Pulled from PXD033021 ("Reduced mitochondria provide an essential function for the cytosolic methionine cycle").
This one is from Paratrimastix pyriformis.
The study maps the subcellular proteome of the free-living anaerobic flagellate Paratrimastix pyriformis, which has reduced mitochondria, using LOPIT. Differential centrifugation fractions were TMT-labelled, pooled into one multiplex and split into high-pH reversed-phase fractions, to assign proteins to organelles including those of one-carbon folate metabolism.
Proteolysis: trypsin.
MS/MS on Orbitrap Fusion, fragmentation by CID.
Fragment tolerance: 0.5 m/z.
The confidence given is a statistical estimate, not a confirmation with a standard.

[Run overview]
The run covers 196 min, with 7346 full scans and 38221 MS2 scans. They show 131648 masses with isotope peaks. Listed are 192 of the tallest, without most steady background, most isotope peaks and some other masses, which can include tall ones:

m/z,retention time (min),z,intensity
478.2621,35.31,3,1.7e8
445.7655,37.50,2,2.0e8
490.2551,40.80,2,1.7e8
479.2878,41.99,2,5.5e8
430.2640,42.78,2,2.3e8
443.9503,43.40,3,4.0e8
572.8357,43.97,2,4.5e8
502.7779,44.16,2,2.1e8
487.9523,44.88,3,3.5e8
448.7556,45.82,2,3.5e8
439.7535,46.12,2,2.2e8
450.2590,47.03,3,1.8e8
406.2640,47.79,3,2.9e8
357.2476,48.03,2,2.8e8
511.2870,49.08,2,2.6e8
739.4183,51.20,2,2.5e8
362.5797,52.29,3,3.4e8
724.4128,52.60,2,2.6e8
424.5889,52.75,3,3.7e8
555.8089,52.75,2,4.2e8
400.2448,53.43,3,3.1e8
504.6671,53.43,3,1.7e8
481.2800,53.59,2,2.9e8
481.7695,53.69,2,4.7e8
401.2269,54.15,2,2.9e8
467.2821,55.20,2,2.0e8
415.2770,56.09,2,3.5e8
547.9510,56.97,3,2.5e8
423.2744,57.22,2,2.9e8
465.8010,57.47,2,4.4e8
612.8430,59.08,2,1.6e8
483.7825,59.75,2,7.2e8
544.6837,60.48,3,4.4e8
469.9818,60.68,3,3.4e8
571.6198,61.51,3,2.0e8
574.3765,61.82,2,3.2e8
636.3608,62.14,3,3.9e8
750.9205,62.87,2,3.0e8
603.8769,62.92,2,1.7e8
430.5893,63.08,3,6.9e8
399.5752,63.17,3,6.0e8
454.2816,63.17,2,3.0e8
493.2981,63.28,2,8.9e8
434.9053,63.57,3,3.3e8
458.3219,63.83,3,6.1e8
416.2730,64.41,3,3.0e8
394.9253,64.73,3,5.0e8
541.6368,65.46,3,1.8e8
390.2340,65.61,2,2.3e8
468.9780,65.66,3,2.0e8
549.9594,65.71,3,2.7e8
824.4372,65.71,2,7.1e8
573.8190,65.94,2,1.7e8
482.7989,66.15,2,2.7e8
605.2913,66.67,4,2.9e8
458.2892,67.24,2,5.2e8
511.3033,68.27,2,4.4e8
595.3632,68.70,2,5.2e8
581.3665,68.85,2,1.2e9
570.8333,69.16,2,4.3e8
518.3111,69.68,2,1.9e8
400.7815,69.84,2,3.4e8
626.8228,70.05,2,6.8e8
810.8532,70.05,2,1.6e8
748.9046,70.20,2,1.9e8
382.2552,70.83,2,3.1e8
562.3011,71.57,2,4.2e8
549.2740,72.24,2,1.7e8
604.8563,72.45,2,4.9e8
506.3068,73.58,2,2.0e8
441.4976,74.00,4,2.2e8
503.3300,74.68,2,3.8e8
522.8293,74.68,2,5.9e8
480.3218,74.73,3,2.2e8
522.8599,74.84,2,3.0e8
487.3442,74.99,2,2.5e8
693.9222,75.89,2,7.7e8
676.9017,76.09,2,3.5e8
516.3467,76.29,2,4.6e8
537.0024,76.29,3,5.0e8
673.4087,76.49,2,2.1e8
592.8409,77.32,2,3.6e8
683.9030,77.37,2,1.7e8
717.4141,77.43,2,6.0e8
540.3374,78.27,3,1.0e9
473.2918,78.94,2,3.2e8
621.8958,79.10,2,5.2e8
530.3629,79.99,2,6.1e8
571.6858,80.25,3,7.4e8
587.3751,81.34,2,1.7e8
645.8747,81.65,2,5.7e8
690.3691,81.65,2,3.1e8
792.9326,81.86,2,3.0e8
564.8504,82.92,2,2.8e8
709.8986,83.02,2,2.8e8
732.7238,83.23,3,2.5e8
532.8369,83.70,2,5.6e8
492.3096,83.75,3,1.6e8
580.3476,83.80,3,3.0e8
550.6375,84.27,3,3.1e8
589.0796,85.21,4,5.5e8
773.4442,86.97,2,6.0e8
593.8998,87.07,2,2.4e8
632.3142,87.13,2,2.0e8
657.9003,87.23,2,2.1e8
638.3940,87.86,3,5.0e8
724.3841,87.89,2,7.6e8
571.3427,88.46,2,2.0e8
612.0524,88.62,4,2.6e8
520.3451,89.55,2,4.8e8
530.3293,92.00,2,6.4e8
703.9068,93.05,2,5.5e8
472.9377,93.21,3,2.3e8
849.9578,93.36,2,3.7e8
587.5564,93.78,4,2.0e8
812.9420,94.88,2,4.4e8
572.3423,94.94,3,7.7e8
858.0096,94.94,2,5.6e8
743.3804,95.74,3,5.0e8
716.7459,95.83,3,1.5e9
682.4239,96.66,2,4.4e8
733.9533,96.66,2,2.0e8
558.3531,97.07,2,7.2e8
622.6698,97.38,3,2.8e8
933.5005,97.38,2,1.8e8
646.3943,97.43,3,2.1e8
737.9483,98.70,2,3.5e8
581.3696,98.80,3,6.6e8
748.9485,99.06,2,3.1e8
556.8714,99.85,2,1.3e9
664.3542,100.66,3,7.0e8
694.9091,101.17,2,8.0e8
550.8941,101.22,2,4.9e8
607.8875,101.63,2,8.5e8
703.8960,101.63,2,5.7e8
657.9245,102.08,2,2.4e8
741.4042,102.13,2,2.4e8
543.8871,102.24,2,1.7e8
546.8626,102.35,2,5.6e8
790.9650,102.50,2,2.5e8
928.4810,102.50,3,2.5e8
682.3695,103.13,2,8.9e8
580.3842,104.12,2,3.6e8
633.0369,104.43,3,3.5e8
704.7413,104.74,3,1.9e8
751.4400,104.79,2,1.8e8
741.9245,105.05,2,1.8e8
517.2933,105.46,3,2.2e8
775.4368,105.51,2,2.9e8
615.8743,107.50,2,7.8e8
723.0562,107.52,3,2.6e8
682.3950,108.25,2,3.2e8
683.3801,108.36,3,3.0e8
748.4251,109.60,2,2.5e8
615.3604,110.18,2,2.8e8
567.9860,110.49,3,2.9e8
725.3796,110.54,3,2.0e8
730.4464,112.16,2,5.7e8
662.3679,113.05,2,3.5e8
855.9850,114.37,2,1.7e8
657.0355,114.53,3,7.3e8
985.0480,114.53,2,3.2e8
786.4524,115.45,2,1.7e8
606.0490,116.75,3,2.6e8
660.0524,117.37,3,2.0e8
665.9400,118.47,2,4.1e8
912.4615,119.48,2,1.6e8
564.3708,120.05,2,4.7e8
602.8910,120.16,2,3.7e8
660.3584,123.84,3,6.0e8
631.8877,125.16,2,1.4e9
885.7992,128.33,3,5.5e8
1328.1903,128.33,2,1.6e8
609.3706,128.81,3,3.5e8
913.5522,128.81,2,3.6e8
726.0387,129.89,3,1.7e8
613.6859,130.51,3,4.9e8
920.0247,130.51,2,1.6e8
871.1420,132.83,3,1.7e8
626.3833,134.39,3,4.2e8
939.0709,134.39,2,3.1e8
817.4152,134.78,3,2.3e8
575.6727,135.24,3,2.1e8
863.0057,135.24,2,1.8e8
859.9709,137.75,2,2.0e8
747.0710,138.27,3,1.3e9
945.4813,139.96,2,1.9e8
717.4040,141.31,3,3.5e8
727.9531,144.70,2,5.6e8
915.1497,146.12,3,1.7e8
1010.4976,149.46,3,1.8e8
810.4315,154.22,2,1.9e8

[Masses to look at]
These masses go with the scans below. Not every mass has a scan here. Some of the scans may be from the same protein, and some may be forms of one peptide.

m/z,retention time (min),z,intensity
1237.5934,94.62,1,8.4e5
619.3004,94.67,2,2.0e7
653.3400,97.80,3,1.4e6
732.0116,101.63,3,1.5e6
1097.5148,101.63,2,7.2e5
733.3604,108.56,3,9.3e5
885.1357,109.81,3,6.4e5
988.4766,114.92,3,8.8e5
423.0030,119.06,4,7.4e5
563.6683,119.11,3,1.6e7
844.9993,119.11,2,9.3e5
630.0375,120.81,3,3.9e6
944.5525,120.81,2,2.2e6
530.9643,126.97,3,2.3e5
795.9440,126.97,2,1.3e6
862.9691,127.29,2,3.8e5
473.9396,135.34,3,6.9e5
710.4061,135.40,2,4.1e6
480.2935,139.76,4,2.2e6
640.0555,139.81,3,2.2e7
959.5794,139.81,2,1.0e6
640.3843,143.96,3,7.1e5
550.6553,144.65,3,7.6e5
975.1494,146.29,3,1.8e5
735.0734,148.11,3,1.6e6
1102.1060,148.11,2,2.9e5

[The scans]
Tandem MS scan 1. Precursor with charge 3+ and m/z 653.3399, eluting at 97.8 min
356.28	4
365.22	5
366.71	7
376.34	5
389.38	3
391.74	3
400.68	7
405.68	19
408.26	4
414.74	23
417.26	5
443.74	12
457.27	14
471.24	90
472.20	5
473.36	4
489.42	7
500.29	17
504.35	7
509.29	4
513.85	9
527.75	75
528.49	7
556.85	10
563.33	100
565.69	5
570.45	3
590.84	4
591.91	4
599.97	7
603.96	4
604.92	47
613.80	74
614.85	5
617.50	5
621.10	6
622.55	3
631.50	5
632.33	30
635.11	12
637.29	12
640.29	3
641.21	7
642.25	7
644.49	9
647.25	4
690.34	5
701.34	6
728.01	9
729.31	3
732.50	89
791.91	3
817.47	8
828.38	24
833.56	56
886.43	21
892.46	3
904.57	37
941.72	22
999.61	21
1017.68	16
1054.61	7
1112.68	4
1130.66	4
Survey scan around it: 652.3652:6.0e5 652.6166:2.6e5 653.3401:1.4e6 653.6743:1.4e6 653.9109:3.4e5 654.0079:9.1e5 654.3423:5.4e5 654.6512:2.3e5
Best match: (tmt)-HC(cam)DSVIIATPMDLTR
Confidence in the match: almost certain, 99%
Not ruled out: none
From: Cobalamin synthesis protein P47K (PAPYR_6463, A0ABQ8UME8)
What each peak is: 389.38 y3, 414.74 b5++, 471.24 b6++, 500.29 y9-H2O++, 504.35 y4, 527.75 b7++, 556.85 y10-H2O++, 563.33 b8++, 604.92 b9-H2O++, 613.80 b9++, 617.50 y5-H2O, 728.01 b11++, 729.31 b4, 732.50 y6, 828.38 b5, 833.56 y7, 904.57 y8, 941.72 b6, 999.61 y9-H2O, 1017.68 y9, 1054.61 b7, 1130.66 y10

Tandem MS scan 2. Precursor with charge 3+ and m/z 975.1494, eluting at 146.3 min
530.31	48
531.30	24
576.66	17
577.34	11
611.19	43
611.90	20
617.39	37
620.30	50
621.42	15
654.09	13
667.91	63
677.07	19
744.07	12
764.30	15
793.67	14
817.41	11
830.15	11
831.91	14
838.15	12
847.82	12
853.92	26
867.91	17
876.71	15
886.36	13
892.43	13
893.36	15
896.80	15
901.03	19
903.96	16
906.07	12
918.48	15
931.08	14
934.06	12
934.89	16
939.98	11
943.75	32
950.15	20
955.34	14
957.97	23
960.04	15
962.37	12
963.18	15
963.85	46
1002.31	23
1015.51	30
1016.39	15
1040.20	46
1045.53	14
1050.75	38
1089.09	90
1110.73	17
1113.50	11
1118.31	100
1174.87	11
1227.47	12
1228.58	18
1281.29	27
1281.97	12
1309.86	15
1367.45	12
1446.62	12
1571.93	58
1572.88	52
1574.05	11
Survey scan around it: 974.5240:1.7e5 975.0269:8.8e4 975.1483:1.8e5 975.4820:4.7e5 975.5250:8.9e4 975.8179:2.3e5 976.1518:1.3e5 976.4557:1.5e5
Best match: (tmt)-ADAQAEAEHSLPFVDVDYDVLFSR
Confidence in the match: more likely than not, 75%
Not ruled out: none
From: DENN (AEX-3) domain (PAPYR_1368, A0ABQ8UUY3), if the peptide is right
What each peak is: 620.30 b10++, 677.07 b11++, 886.36 b7 or y15++, 906.07 b15++, 955.34 y16++ or b16++, 1015.51 b8, 1016.39 b8 iso1, 1113.50 y9, 1228.58 y10, 1571.93 y13, 1572.88 y13 iso1

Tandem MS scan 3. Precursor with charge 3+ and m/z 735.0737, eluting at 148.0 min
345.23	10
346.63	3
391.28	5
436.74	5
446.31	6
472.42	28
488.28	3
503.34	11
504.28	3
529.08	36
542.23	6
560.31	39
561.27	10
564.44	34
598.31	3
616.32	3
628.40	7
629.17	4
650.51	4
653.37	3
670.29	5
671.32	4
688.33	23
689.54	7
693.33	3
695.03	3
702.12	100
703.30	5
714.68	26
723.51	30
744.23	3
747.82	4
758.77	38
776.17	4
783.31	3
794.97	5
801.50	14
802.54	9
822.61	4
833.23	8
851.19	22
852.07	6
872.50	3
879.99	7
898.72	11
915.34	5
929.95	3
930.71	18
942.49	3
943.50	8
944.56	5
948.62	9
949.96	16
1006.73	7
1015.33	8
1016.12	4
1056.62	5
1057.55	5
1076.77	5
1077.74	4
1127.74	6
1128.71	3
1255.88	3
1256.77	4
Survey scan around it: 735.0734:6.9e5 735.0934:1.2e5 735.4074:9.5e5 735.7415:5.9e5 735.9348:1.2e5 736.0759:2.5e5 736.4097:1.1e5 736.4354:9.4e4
Best match: (tmt)-IGDTGAQALAQFIQGGTGLR
Confidence in the match: almost certain, 99%
Not ruled out: none
From: DENN (AEX-3) domain (PAPYR_1368, A0ABQ8UUY3)
What each peak is: 345.23 y3, 446.31 y4, 472.42 b8++, 503.34 y5, 504.28 y5 iso1, 529.08 b9++, 560.31 y6, 561.27 y6 iso1, 564.44 b10++, 598.31 b4-H2O, 616.32 b4, 628.40 b11++, 688.33 y7, 702.12 b12++, 758.77 b13++, 801.50 y8, 802.54 y8 iso1, 822.61 b14++, 851.19 b15++, 872.50 b7, 943.50 b8, 944.56 b8 iso1, 948.62 y9, 949.96 b18-H2O++ or b18-NH3++, 1015.33 b19++, 1056.62 b9, 1127.74 b10, 1128.71 b10 iso1

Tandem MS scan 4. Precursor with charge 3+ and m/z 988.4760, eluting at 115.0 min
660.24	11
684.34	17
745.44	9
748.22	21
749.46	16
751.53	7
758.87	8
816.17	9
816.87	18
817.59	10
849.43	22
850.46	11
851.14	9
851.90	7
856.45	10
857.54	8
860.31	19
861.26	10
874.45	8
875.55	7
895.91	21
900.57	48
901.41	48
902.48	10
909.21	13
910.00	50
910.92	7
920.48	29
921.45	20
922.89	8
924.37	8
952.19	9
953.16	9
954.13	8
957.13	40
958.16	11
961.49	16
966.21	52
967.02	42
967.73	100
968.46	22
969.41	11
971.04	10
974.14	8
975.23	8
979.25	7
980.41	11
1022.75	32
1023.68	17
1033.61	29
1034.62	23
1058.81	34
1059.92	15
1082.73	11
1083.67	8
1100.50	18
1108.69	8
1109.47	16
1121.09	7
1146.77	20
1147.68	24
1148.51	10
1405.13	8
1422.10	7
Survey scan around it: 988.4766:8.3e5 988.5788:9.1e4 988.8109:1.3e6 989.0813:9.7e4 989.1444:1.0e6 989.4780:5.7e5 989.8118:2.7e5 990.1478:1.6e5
Best match: (tmt)-DLSDTINAC(cam)HC(cam)DSVIIATPM(ox)DLTR
Confidence in the match: highly likely, 90%
Not ruled out: none
From: Cobalamin synthesis protein P47K (PAPYR_6463, A0ABQ8UME8)
What each peak is: 660.24 b4, 748.22 y6, 758.87 b11++, 849.43 y7, 850.46 y7 iso1, 851.14 b13-H2O++, 856.45 b6-H2O, 860.31 b13++, 874.45 b6, 900.57 b14-H2O++, 920.48 y8, 921.45 y8 iso1, 953.16 y16++, 957.13 b15-H2O++, 966.21 b15++, 1022.75 b16++, 1033.61 y9, 1034.62 y9 iso1, 1108.69 b18++, 1146.77 y10

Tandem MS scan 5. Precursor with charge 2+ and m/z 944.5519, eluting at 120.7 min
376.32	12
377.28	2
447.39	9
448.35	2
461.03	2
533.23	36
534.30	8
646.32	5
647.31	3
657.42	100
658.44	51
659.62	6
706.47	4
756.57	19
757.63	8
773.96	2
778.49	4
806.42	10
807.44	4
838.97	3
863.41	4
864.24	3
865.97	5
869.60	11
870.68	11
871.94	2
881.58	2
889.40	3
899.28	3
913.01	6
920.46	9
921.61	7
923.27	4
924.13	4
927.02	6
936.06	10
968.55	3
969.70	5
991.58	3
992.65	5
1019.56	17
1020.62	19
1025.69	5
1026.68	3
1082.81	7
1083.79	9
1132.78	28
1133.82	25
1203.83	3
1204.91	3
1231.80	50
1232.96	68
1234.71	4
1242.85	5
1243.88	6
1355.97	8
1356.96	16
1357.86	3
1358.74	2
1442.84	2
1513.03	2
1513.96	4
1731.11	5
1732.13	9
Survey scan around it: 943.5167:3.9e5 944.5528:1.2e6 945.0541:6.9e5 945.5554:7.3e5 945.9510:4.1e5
Best match: (tmt)-STDLC(cam)GGVLVPLAK(tmt)
Confidence in the match: almost certain, 99%
Not ruled out: none
From: Guanylate-binding protein 2 (PAPYR_4649, A0ABQ8ULM7)
What each peak is: 376.32 y1, 377.28 y1 iso1, 447.39 y2, 448.35 y2 iso1, 533.23 b3, 534.30 b3 iso1, 646.32 b4, 657.42 y4, 658.44 y4 iso1, 756.57 y5, 757.63 y5 iso1, 778.49 a5, 806.42 b5, 807.44 b5 iso1, 863.41 b6, 864.24 b6 iso1, 869.60 y6, 920.46 b7, 991.58 a8, 1019.56 b8, 1025.69 y8, 1026.68 y8 iso1, 1082.81 y9, 1132.78 b9, 1231.80 b10, 1242.85 y10, 1355.97 y11

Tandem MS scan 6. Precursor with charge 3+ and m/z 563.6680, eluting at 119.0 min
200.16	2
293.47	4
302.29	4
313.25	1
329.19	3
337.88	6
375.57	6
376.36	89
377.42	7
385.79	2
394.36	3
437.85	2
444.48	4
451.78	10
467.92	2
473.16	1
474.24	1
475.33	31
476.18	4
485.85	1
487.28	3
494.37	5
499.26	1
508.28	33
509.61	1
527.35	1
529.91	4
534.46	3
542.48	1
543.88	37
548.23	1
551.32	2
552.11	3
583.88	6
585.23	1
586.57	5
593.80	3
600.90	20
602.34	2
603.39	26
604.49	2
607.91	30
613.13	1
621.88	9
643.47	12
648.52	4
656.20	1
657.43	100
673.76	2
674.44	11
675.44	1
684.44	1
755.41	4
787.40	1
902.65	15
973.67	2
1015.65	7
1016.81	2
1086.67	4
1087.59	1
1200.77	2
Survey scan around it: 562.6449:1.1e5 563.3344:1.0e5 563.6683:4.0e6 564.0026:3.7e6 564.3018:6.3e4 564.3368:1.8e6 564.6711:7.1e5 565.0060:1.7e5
Best match: LRDDIAAFIAQVK(tmt)
Confidence in the match: almost certain, 99%
Not ruled out: none
From: Cobalamin synthesis protein P47K (PAPYR_6463, A0ABQ8UME8)
What each peak is: 302.29 y3++, 337.88 y4++, 376.36 y1, 377.42 y1 iso1, 394.36 y5++, 451.78 b8++, 467.92 y6++, 475.33 y2, 476.18 y2 iso1, 508.28 b9++, 543.88 b10++, 603.39 y3, 604.49 y3 iso1, 607.91 b11++, 648.52 b12-H2O++, 657.43 b12++, 674.44 y4, 675.44 y4 iso1, 755.41 b7, 902.65 b8, 1015.65 b9, 1016.81 b9 iso1, 1086.67 b10, 1087.59 b10 iso1

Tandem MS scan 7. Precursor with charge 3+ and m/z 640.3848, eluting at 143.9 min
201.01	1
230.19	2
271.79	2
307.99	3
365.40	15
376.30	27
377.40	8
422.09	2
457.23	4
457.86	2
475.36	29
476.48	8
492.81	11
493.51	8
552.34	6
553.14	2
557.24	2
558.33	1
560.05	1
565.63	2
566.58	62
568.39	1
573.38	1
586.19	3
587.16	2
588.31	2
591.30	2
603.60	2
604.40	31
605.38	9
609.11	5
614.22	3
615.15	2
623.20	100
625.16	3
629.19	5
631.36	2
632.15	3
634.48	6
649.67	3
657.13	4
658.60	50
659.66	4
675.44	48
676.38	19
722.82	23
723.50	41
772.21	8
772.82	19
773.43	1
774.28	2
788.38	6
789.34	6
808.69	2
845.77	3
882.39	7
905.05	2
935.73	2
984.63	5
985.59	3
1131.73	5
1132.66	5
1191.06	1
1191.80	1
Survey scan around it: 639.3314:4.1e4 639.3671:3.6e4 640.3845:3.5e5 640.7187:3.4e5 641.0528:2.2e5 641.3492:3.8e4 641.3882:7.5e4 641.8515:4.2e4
Relative to scan 6, this peptide measures about 230.15 Da heavier. The peaks in common include scan 6's y1 and y2. Shifted by that mass, divided by the ion's charge: that scan's b8++ to 566.58, b9++ to 623.20, b10++ to 658.60, b11++ to 722.82, b12++ to 772.82.
Best match: (tmt)-LRDDIAAFIAQ(deam)VK(tmt)
Confidence in the match: almost certain, 99%
Not ruled out: none
From: Cobalamin synthesis protein P47K (PAPYR_6463, A0ABQ8UME8)
What each peak is: 365.40 b4++, 376.30 y1, 377.40 y1 iso1, 475.36 y2, 476.48 y2 iso1, 492.81 b7++, 566.58 b8++, 604.40 y3, 605.38 y3 iso1, 623.20 b9++, 658.60 b10++, 675.44 y4, 676.38 y4 iso1, 722.82 b11++, 772.82 b12++, 935.73 y6, 984.63 b7, 985.59 b7 iso1, 1131.73 b8

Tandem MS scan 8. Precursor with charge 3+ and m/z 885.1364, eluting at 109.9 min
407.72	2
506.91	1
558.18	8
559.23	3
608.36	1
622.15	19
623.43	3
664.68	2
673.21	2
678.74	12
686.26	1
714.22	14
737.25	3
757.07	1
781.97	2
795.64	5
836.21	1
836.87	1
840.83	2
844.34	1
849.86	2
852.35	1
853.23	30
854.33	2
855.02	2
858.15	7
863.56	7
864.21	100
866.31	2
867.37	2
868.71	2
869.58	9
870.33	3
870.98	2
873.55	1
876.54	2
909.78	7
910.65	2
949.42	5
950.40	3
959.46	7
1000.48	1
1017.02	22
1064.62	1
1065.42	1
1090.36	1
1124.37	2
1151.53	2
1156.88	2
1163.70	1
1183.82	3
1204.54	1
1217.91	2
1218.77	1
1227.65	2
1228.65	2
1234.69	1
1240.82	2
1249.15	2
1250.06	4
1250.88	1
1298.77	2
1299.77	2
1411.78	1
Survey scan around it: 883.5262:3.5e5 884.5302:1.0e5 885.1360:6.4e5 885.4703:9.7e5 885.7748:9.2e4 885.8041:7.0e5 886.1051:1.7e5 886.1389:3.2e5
Best match: (tmt)-INK(tmt)PTTQ(deam)IAYDLVDM(ox)GENR
Confidence in the match: more likely than not, 65%
Not ruled out: (tmt)-IN(deam)K(tmt)PTTQIAYDLVDM(ox)GENR [less likely, 25%]
The peaks do not settle the modification site.
From: Cobalamin synthesis protein P47K (PAPYR_6463, A0ABQ8UME8)
What each peak is, taking the likeliest candidate: 622.15 y5, 678.74 b8++, 714.22 b9++, 737.25 y6, 795.64 b10++, 853.23 b11++, 909.78 b12++, 949.42 y8, 950.40 y8 iso1, 959.46 b13++, 1017.02 b14++

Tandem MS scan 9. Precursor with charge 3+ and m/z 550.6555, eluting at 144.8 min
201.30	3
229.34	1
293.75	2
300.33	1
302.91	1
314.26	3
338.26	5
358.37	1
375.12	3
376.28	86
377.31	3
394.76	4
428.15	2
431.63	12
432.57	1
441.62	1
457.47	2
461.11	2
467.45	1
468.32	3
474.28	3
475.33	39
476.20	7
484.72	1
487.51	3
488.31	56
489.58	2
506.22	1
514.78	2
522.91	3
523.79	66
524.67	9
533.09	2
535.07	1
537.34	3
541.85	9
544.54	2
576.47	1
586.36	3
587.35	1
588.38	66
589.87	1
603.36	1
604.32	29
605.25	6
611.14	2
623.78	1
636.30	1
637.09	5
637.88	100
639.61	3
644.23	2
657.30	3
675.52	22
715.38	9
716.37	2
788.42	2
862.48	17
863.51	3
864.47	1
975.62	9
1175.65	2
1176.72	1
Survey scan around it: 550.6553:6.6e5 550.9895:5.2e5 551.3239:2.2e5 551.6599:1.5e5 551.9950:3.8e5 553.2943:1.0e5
Compared with scan 7, the neutral mass is about 269.19 Da lighter. Shared peaks include scan 7's y1, y2, y3 and y4. Moved by the same mass, divided by the ion's charge: scan 7's b7 to 715.38 (b5 here), b8 to 862.48 (b6 here), b8++ to 431.63 (b6++ here), b9++ to 488.31 (b7++ here), b10++ to 523.79 (b8++ here).
Best match: (tmt)-DDIAAFIAQ(deam)VK(tmt)
Confidence in the match: almost certain, 99%
Not ruled out: none
From: Cobalamin synthesis protein P47K (PAPYR_6463, A0ABQ8UME8)
What each peak is: 338.26 y4++, 376.28 y1, 377.31 y1 iso1, 394.76 y5++, 431.63 b6++, 468.32 y6++, 475.33 y2, 476.20 y2 iso1, 488.31 b7++, 523.79 b8++, 586.36 y3-H2O, 587.35 y3-H2O iso1, 588.38 b9++, 604.32 y3, 605.25 y3 iso1, 637.88 b10++, 675.52 y4, 715.38 b5, 716.37 b5 iso1, 788.42 y5, 862.48 b6, 863.51 b6 iso1, 975.62 b7, 1175.65 b9, 1176.72 b9 iso1

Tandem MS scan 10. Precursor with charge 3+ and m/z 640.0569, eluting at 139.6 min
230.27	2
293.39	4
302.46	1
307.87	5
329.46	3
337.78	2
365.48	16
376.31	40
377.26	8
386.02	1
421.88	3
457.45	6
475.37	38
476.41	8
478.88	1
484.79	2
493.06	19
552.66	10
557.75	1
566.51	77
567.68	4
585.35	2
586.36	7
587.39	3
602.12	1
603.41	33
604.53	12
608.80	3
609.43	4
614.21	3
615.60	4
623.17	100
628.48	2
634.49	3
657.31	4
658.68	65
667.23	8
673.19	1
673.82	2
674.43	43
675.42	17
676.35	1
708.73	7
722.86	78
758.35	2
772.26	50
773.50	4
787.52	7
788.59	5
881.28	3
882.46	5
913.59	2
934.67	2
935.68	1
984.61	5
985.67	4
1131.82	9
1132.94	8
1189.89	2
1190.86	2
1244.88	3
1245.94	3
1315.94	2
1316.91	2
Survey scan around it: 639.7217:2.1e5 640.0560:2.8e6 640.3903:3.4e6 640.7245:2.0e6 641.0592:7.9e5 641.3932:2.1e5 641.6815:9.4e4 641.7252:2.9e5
Against scan 6, the neutral mass is about 229.17 Da heavier. Shared peaks include that scan's y1, y2, y3 and y4. Shifted by that mass, divided by the ion's charge: scan 6's b7 to 984.61, b8 to 1131.82, b8++ to 566.51, b9 to 1244.88, b9++ to 623.17.
Best match: (tmt)-LRDDIAAFIAQVK(tmt)
Confidence in the match: almost certain, 99%
Not ruled out: none
From: Cobalamin synthesis protein P47K (PAPYR_6463, A0ABQ8UME8)
What each peak is: 307.87 b3++, 365.48 b4++, 376.31 y1, 377.26 y1 iso1, 421.88 b5++, 475.37 y2, 476.41 y2 iso1, 493.06 b7++, 566.51 b8++, 585.35 y3-H2O, 603.41 y3, 604.53 y3 iso1, 623.17 b9++, 658.68 b10++, 674.43 y4, 675.42 y4 iso1, 722.86 b11++, 772.26 b12++, 787.52 y5, 913.59 b6, 934.67 y6, 935.68 y6 iso1, 984.61 b7, 985.67 b7 iso1, 1131.82 b8, 1132.94 b8 iso1, 1244.88 b9, 1245.94 b9 iso1

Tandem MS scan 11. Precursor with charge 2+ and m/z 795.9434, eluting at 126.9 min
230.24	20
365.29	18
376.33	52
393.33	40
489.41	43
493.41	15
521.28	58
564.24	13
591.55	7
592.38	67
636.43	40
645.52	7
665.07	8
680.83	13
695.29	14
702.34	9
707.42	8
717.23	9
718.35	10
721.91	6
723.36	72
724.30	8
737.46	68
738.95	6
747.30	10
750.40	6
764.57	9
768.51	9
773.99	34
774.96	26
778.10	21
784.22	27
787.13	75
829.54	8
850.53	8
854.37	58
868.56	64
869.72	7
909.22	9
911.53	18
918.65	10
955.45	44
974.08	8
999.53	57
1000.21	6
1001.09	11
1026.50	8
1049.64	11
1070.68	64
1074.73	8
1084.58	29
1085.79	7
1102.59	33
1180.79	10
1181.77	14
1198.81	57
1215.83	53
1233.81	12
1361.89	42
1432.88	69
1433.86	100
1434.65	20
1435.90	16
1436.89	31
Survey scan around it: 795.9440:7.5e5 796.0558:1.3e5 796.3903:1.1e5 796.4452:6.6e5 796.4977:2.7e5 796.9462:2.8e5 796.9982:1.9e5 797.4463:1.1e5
Best match: (tmt)-YQAMMTFLK(tmt)
Confidence in the match: almost certain, 99%
Not ruled out: none
From: Guanylate-binding protein 2 (PAPYR_4649, A0ABQ8ULM7)
What each peak is: 365.29 a1, 376.33 y1, 393.33 b1, 489.41 y2, 493.41 a2, 521.28 b2, 564.24 a3, 592.38 b3, 636.43 y3, 723.36 b4, 724.30 b4 iso1, 737.46 y4, 787.13 parent-H2O++, 850.53 y5-H2O, 854.37 b5, 868.56 y5, 869.72 y5 iso1, 955.45 b6, 999.53 y6, 1070.68 y7, 1084.58 b7-H2O, 1102.59 b7, 1198.81 y8

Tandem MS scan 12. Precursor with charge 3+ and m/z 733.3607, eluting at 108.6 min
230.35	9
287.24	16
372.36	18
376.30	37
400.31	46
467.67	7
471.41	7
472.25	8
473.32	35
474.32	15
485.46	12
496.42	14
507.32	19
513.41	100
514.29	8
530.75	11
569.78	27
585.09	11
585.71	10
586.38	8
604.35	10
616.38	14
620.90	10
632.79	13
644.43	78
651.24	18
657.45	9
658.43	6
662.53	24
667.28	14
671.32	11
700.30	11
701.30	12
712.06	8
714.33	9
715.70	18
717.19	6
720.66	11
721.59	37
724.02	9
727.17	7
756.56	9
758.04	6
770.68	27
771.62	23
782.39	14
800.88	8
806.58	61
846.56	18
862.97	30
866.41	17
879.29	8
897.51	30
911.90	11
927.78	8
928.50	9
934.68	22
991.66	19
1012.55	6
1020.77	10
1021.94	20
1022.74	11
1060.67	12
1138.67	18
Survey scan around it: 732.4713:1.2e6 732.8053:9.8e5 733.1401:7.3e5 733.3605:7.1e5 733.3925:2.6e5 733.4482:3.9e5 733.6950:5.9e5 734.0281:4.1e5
Best match: (tmt)-QITQAYGFYDDC(cam)MK(tmt)
Confidence in the match: almost certain, 99%
Not ruled out: none
From: Serine/threonine-protein phosphatase (PAPYR_5703, A0ABQ8UMD8)
What each peak is: 376.30 y1, 471.41 b2, 496.42 b7++, 507.32 y2, 569.78 b8++, 604.35 y7++, 632.79 y8++, 667.28 y3, 714.33 y9++, 782.39 y4, 846.56 b12++, 897.51 y5, 934.68 b6, 991.66 b7, 1060.67 y6, 1138.67 b8

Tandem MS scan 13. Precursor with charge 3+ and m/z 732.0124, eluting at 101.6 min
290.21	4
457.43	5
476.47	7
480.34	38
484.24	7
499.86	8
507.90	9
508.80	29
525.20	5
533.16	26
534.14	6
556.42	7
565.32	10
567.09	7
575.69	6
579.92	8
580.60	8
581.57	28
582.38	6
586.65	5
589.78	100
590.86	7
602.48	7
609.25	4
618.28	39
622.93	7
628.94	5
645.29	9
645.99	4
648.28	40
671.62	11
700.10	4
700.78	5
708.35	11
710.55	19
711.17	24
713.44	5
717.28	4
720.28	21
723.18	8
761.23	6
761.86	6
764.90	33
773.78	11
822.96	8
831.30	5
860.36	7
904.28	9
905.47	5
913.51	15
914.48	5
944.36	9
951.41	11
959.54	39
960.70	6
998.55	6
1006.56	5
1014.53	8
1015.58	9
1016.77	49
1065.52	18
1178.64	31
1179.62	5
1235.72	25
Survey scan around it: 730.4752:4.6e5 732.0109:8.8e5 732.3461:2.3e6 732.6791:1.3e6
Best match: (tmt)-NC(cam)QDGFNIGPTIDPC(cam)TR
Confidence in the match: highly likely, 90%
Not ruled out: none
From: Guanylate-binding protein 2 (PAPYR_4649, A0ABQ8ULM7)
What each peak is: 480.34 y8++, 508.80 y9++, 533.16 y4, 534.14 y4 iso1, 565.32 y10++, 589.78 b8++, 618.28 b9++, 648.28 y5, 708.35 b11-H2O++, 764.90 b12-H2O++, 773.78 b12++ or y14-NH3++, 951.41 b6, 959.54 y8, 960.70 y8 iso1, 998.55 y9-H2O, 1016.77 y9, 1065.52 b7, 1178.64 b8, 1179.62 b8 iso1, 1235.72 b9

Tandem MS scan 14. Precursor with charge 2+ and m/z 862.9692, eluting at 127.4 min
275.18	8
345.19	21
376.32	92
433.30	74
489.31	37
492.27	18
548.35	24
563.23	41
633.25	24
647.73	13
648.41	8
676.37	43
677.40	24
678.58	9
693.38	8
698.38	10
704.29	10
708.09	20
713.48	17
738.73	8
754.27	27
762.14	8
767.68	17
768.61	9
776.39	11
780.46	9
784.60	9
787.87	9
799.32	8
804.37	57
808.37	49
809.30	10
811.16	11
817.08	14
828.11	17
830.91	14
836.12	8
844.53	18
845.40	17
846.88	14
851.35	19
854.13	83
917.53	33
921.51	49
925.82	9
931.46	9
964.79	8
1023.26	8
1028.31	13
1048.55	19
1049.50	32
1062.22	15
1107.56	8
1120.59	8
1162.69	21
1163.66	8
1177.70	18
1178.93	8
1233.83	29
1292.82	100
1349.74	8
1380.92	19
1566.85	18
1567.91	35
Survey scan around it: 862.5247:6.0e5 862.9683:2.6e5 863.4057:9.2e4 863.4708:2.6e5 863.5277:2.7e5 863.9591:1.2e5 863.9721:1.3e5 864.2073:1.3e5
Best match: (tmt)-DFALQLMEDGK(tmt)
Confidence in the match: almost certain, 99%
Not ruled out: none
From: Guanylate-binding protein 2 (PAPYR_4649, A0ABQ8ULM7)
What each peak is: 345.19 b1, 376.32 y1, 433.30 y2, 492.27 b2, 548.35 y3, 563.23 b3, 648.41 a4, 676.37 b4, 677.40 y4, 678.58 y4 iso1, 804.37 b5, 808.37 y5, 809.30 y5 iso1, 854.13 parent-H2O++, 917.53 b6, 921.51 y6, 1048.55 b7, 1049.50 y7, 1162.69 y8, 1163.66 y8 iso1, 1177.70 b8, 1292.82 b9, 1349.74 b10

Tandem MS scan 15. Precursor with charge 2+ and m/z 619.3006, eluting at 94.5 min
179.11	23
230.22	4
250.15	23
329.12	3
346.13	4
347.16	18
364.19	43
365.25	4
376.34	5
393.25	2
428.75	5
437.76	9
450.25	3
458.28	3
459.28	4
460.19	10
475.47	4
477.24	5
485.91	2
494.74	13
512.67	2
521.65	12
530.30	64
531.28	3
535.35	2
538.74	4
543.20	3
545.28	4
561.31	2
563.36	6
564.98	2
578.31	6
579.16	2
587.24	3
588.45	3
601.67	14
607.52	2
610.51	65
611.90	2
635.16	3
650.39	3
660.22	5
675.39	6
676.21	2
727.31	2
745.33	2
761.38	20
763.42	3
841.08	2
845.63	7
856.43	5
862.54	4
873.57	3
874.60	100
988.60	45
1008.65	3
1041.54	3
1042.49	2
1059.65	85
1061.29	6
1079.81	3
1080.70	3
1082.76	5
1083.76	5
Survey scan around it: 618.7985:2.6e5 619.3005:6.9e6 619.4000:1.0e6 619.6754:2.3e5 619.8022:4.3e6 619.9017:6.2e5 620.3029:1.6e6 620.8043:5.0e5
Best match: (tmt)-DLSDTINAC(cam)
Confidence in the match: almost certain, 99%
Not ruled out: none
From: Cobalamin synthesis protein P47K (PAPYR_6463, A0ABQ8UME8)
What each peak is: 179.11 y1, 250.15 y2, 346.13 y3-H2O, 347.16 y3-NH3, 364.19 y3, 365.25 y3 iso1, 458.28 b2, 459.28 y4-H2O, 460.19 y4-NH3, 477.24 y4, 545.28 b3, 561.31 y5-NH3, 578.31 y5, 579.16 y5 iso1, 610.51 parent-H2O++, 675.39 y6-H2O, 676.21 y6-H2O iso1, 761.38 b5, 763.42 y7-NH3, 856.43 b6-H2O, 874.60 b6, 988.60 b7, 1041.54 b8-H2O, 1059.65 b8

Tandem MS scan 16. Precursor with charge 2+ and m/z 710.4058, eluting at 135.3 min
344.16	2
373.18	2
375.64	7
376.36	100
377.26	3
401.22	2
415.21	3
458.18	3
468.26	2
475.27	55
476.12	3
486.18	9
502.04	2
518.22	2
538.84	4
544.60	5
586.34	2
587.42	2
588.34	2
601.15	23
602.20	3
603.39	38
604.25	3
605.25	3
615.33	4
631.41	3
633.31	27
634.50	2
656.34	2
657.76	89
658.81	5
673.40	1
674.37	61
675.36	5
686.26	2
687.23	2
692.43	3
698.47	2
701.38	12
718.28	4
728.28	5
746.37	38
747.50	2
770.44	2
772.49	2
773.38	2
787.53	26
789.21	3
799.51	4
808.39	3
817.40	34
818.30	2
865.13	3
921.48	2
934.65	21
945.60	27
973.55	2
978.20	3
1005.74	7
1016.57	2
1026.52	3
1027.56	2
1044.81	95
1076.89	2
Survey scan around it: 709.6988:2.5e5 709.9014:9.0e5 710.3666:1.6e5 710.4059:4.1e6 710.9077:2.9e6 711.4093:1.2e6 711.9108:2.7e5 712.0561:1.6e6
Against scan 9, this peptide measures about 230.15 Da lighter. The peaks in common include that scan's y1 and y2. Moved by the same mass: scan 9's b9 to 945.60.
Best match: DDIAAFIAQVK(tmt)
Confidence in the match: almost certain, 99%
Not ruled out: none
From: Cobalamin synthesis protein P47K (PAPYR_6463, A0ABQ8UME8)
What each peak is: 344.16 b3, 376.36 y1, 377.26 y1 iso1, 415.21 b4, 468.26 b5-H2O, 475.27 y2, 476.12 y2 iso1, 486.18 b5, 538.84 y8++, 586.34 y3-NH3, 603.39 y3, 604.25 y3 iso1, 605.25 a6, 615.33 b6-H2O, 633.31 b6, 634.50 b6 iso1, 674.37 y4, 675.36 y4 iso1, 701.38 parent-H2O++, 728.28 b7-H2O, 746.37 b7, 747.50 b7 iso1, 770.44 y5-NH3, 787.53 y5, 817.40 b8, 818.30 b8 iso1, 934.65 y6, 945.60 b9, 1005.74 y7, 1026.52 b10-H2O

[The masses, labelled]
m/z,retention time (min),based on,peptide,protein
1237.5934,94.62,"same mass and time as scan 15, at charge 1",(tmt)-DLSDTINAC(cam),Cobalamin synthesis protein P47K (A0ABQ8UME8)
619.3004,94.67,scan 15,(tmt)-DLSDTINAC(cam),Cobalamin synthesis protein P47K (A0ABQ8UME8)
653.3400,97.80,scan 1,(tmt)-HC(cam)DSVIIATPMDLTR,Cobalamin synthesis protein P47K (A0ABQ8UME8)
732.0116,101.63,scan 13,(tmt)-NC(cam)QDGFNIGPTIDPC(cam)TR,Guanylate-binding protein 2 (A0ABQ8ULM7)
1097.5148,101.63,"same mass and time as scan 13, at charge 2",(tmt)-NC(cam)QDGFNIGPTIDPC(cam)TR,Guanylate-binding protein 2 (A0ABQ8ULM7)
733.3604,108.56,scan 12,(tmt)-QITQAYGFYDDC(cam)MK(tmt),Serine/threonine-protein phosphatase (A0ABQ8UMD8)
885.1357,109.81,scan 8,(tmt)-INK(tmt)PTTQ(deam)IAYDLVDM(ox)GENR (site uncertain),Cobalamin synthesis protein P47K (A0ABQ8UME8)
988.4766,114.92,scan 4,(tmt)-DLSDTINAC(cam)HC(cam)DSVIIATPM(ox)DLTR,Cobalamin synthesis protein P47K (A0ABQ8UME8)
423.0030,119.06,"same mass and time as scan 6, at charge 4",LRDDIAAFIAQVK(tmt),Cobalamin synthesis protein P47K (A0ABQ8UME8)
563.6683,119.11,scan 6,LRDDIAAFIAQVK(tmt),Cobalamin synthesis protein P47K (A0ABQ8UME8)
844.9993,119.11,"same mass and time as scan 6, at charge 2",LRDDIAAFIAQVK(tmt),Cobalamin synthesis protein P47K (A0ABQ8UME8)
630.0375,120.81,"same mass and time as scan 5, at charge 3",(tmt)-STDLC(cam)GGVLVPLAK(tmt),Guanylate-binding protein 2 (A0ABQ8ULM7)
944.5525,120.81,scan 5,(tmt)-STDLC(cam)GGVLVPLAK(tmt),Guanylate-binding protein 2 (A0ABQ8ULM7)
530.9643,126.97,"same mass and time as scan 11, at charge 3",(tmt)-YQAMMTFLK(tmt),Guanylate-binding protein 2 (A0ABQ8ULM7)
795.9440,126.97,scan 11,(tmt)-YQAMMTFLK(tmt),Guanylate-binding protein 2 (A0ABQ8ULM7)
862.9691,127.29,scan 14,(tmt)-DFALQLMEDGK(tmt),Guanylate-binding protein 2 (A0ABQ8ULM7)
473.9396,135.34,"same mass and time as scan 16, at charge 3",DDIAAFIAQVK(tmt),Cobalamin synthesis protein P47K (A0ABQ8UME8)
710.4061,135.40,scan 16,DDIAAFIAQVK(tmt),Cobalamin synthesis protein P47K (A0ABQ8UME8)
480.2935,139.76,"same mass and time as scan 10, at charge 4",(tmt)-LRDDIAAFIAQVK(tmt),Cobalamin synthesis protein P47K (A0ABQ8UME8)
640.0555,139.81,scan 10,(tmt)-LRDDIAAFIAQVK(tmt),Cobalamin synthesis protein P47K (A0ABQ8UME8)
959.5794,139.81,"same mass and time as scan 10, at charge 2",(tmt)-LRDDIAAFIAQVK(tmt),Cobalamin synthesis protein P47K (A0ABQ8UME8)
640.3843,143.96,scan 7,(tmt)-LRDDIAAFIAQ(deam)VK(tmt),Cobalamin synthesis protein P47K (A0ABQ8UME8)
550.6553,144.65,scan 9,(tmt)-DDIAAFIAQ(deam)VK(tmt),Cobalamin synthesis protein P47K (A0ABQ8UME8)
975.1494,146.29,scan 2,(tmt)-ADAQAEAEHSLPFVDVDYDVLFSR (uncertain),"DENN (AEX-3) domain (A0ABQ8UUY3), if the peptide is right"
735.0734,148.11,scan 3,(tmt)-IGDTGAQALAQFIQGGTGLR,DENN (AEX-3) domain (A0ABQ8UUY3)
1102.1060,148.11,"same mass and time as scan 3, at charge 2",(tmt)-IGDTGAQALAQFIQGGTGLR,DENN (AEX-3) domain (A0ABQ8UUY3)

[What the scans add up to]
- Scans 1, 4, 6, 7, 8, 9, 10, 15 and 16: 6 peptides of Cobalamin synthesis protein P47K (PAPYR_6463, A0ABQ8UME8). These scans cover residues 944-967 and 971-1002 of its 1007 residues.
- Scans 5, 11, 13 and 14: 4 peptides of Guanylate-binding protein 2 (PAPYR_4649, A0ABQ8ULM7). These scans cover residues 66-82, 203-213, 431-444 and 530-538 of its 611 residues.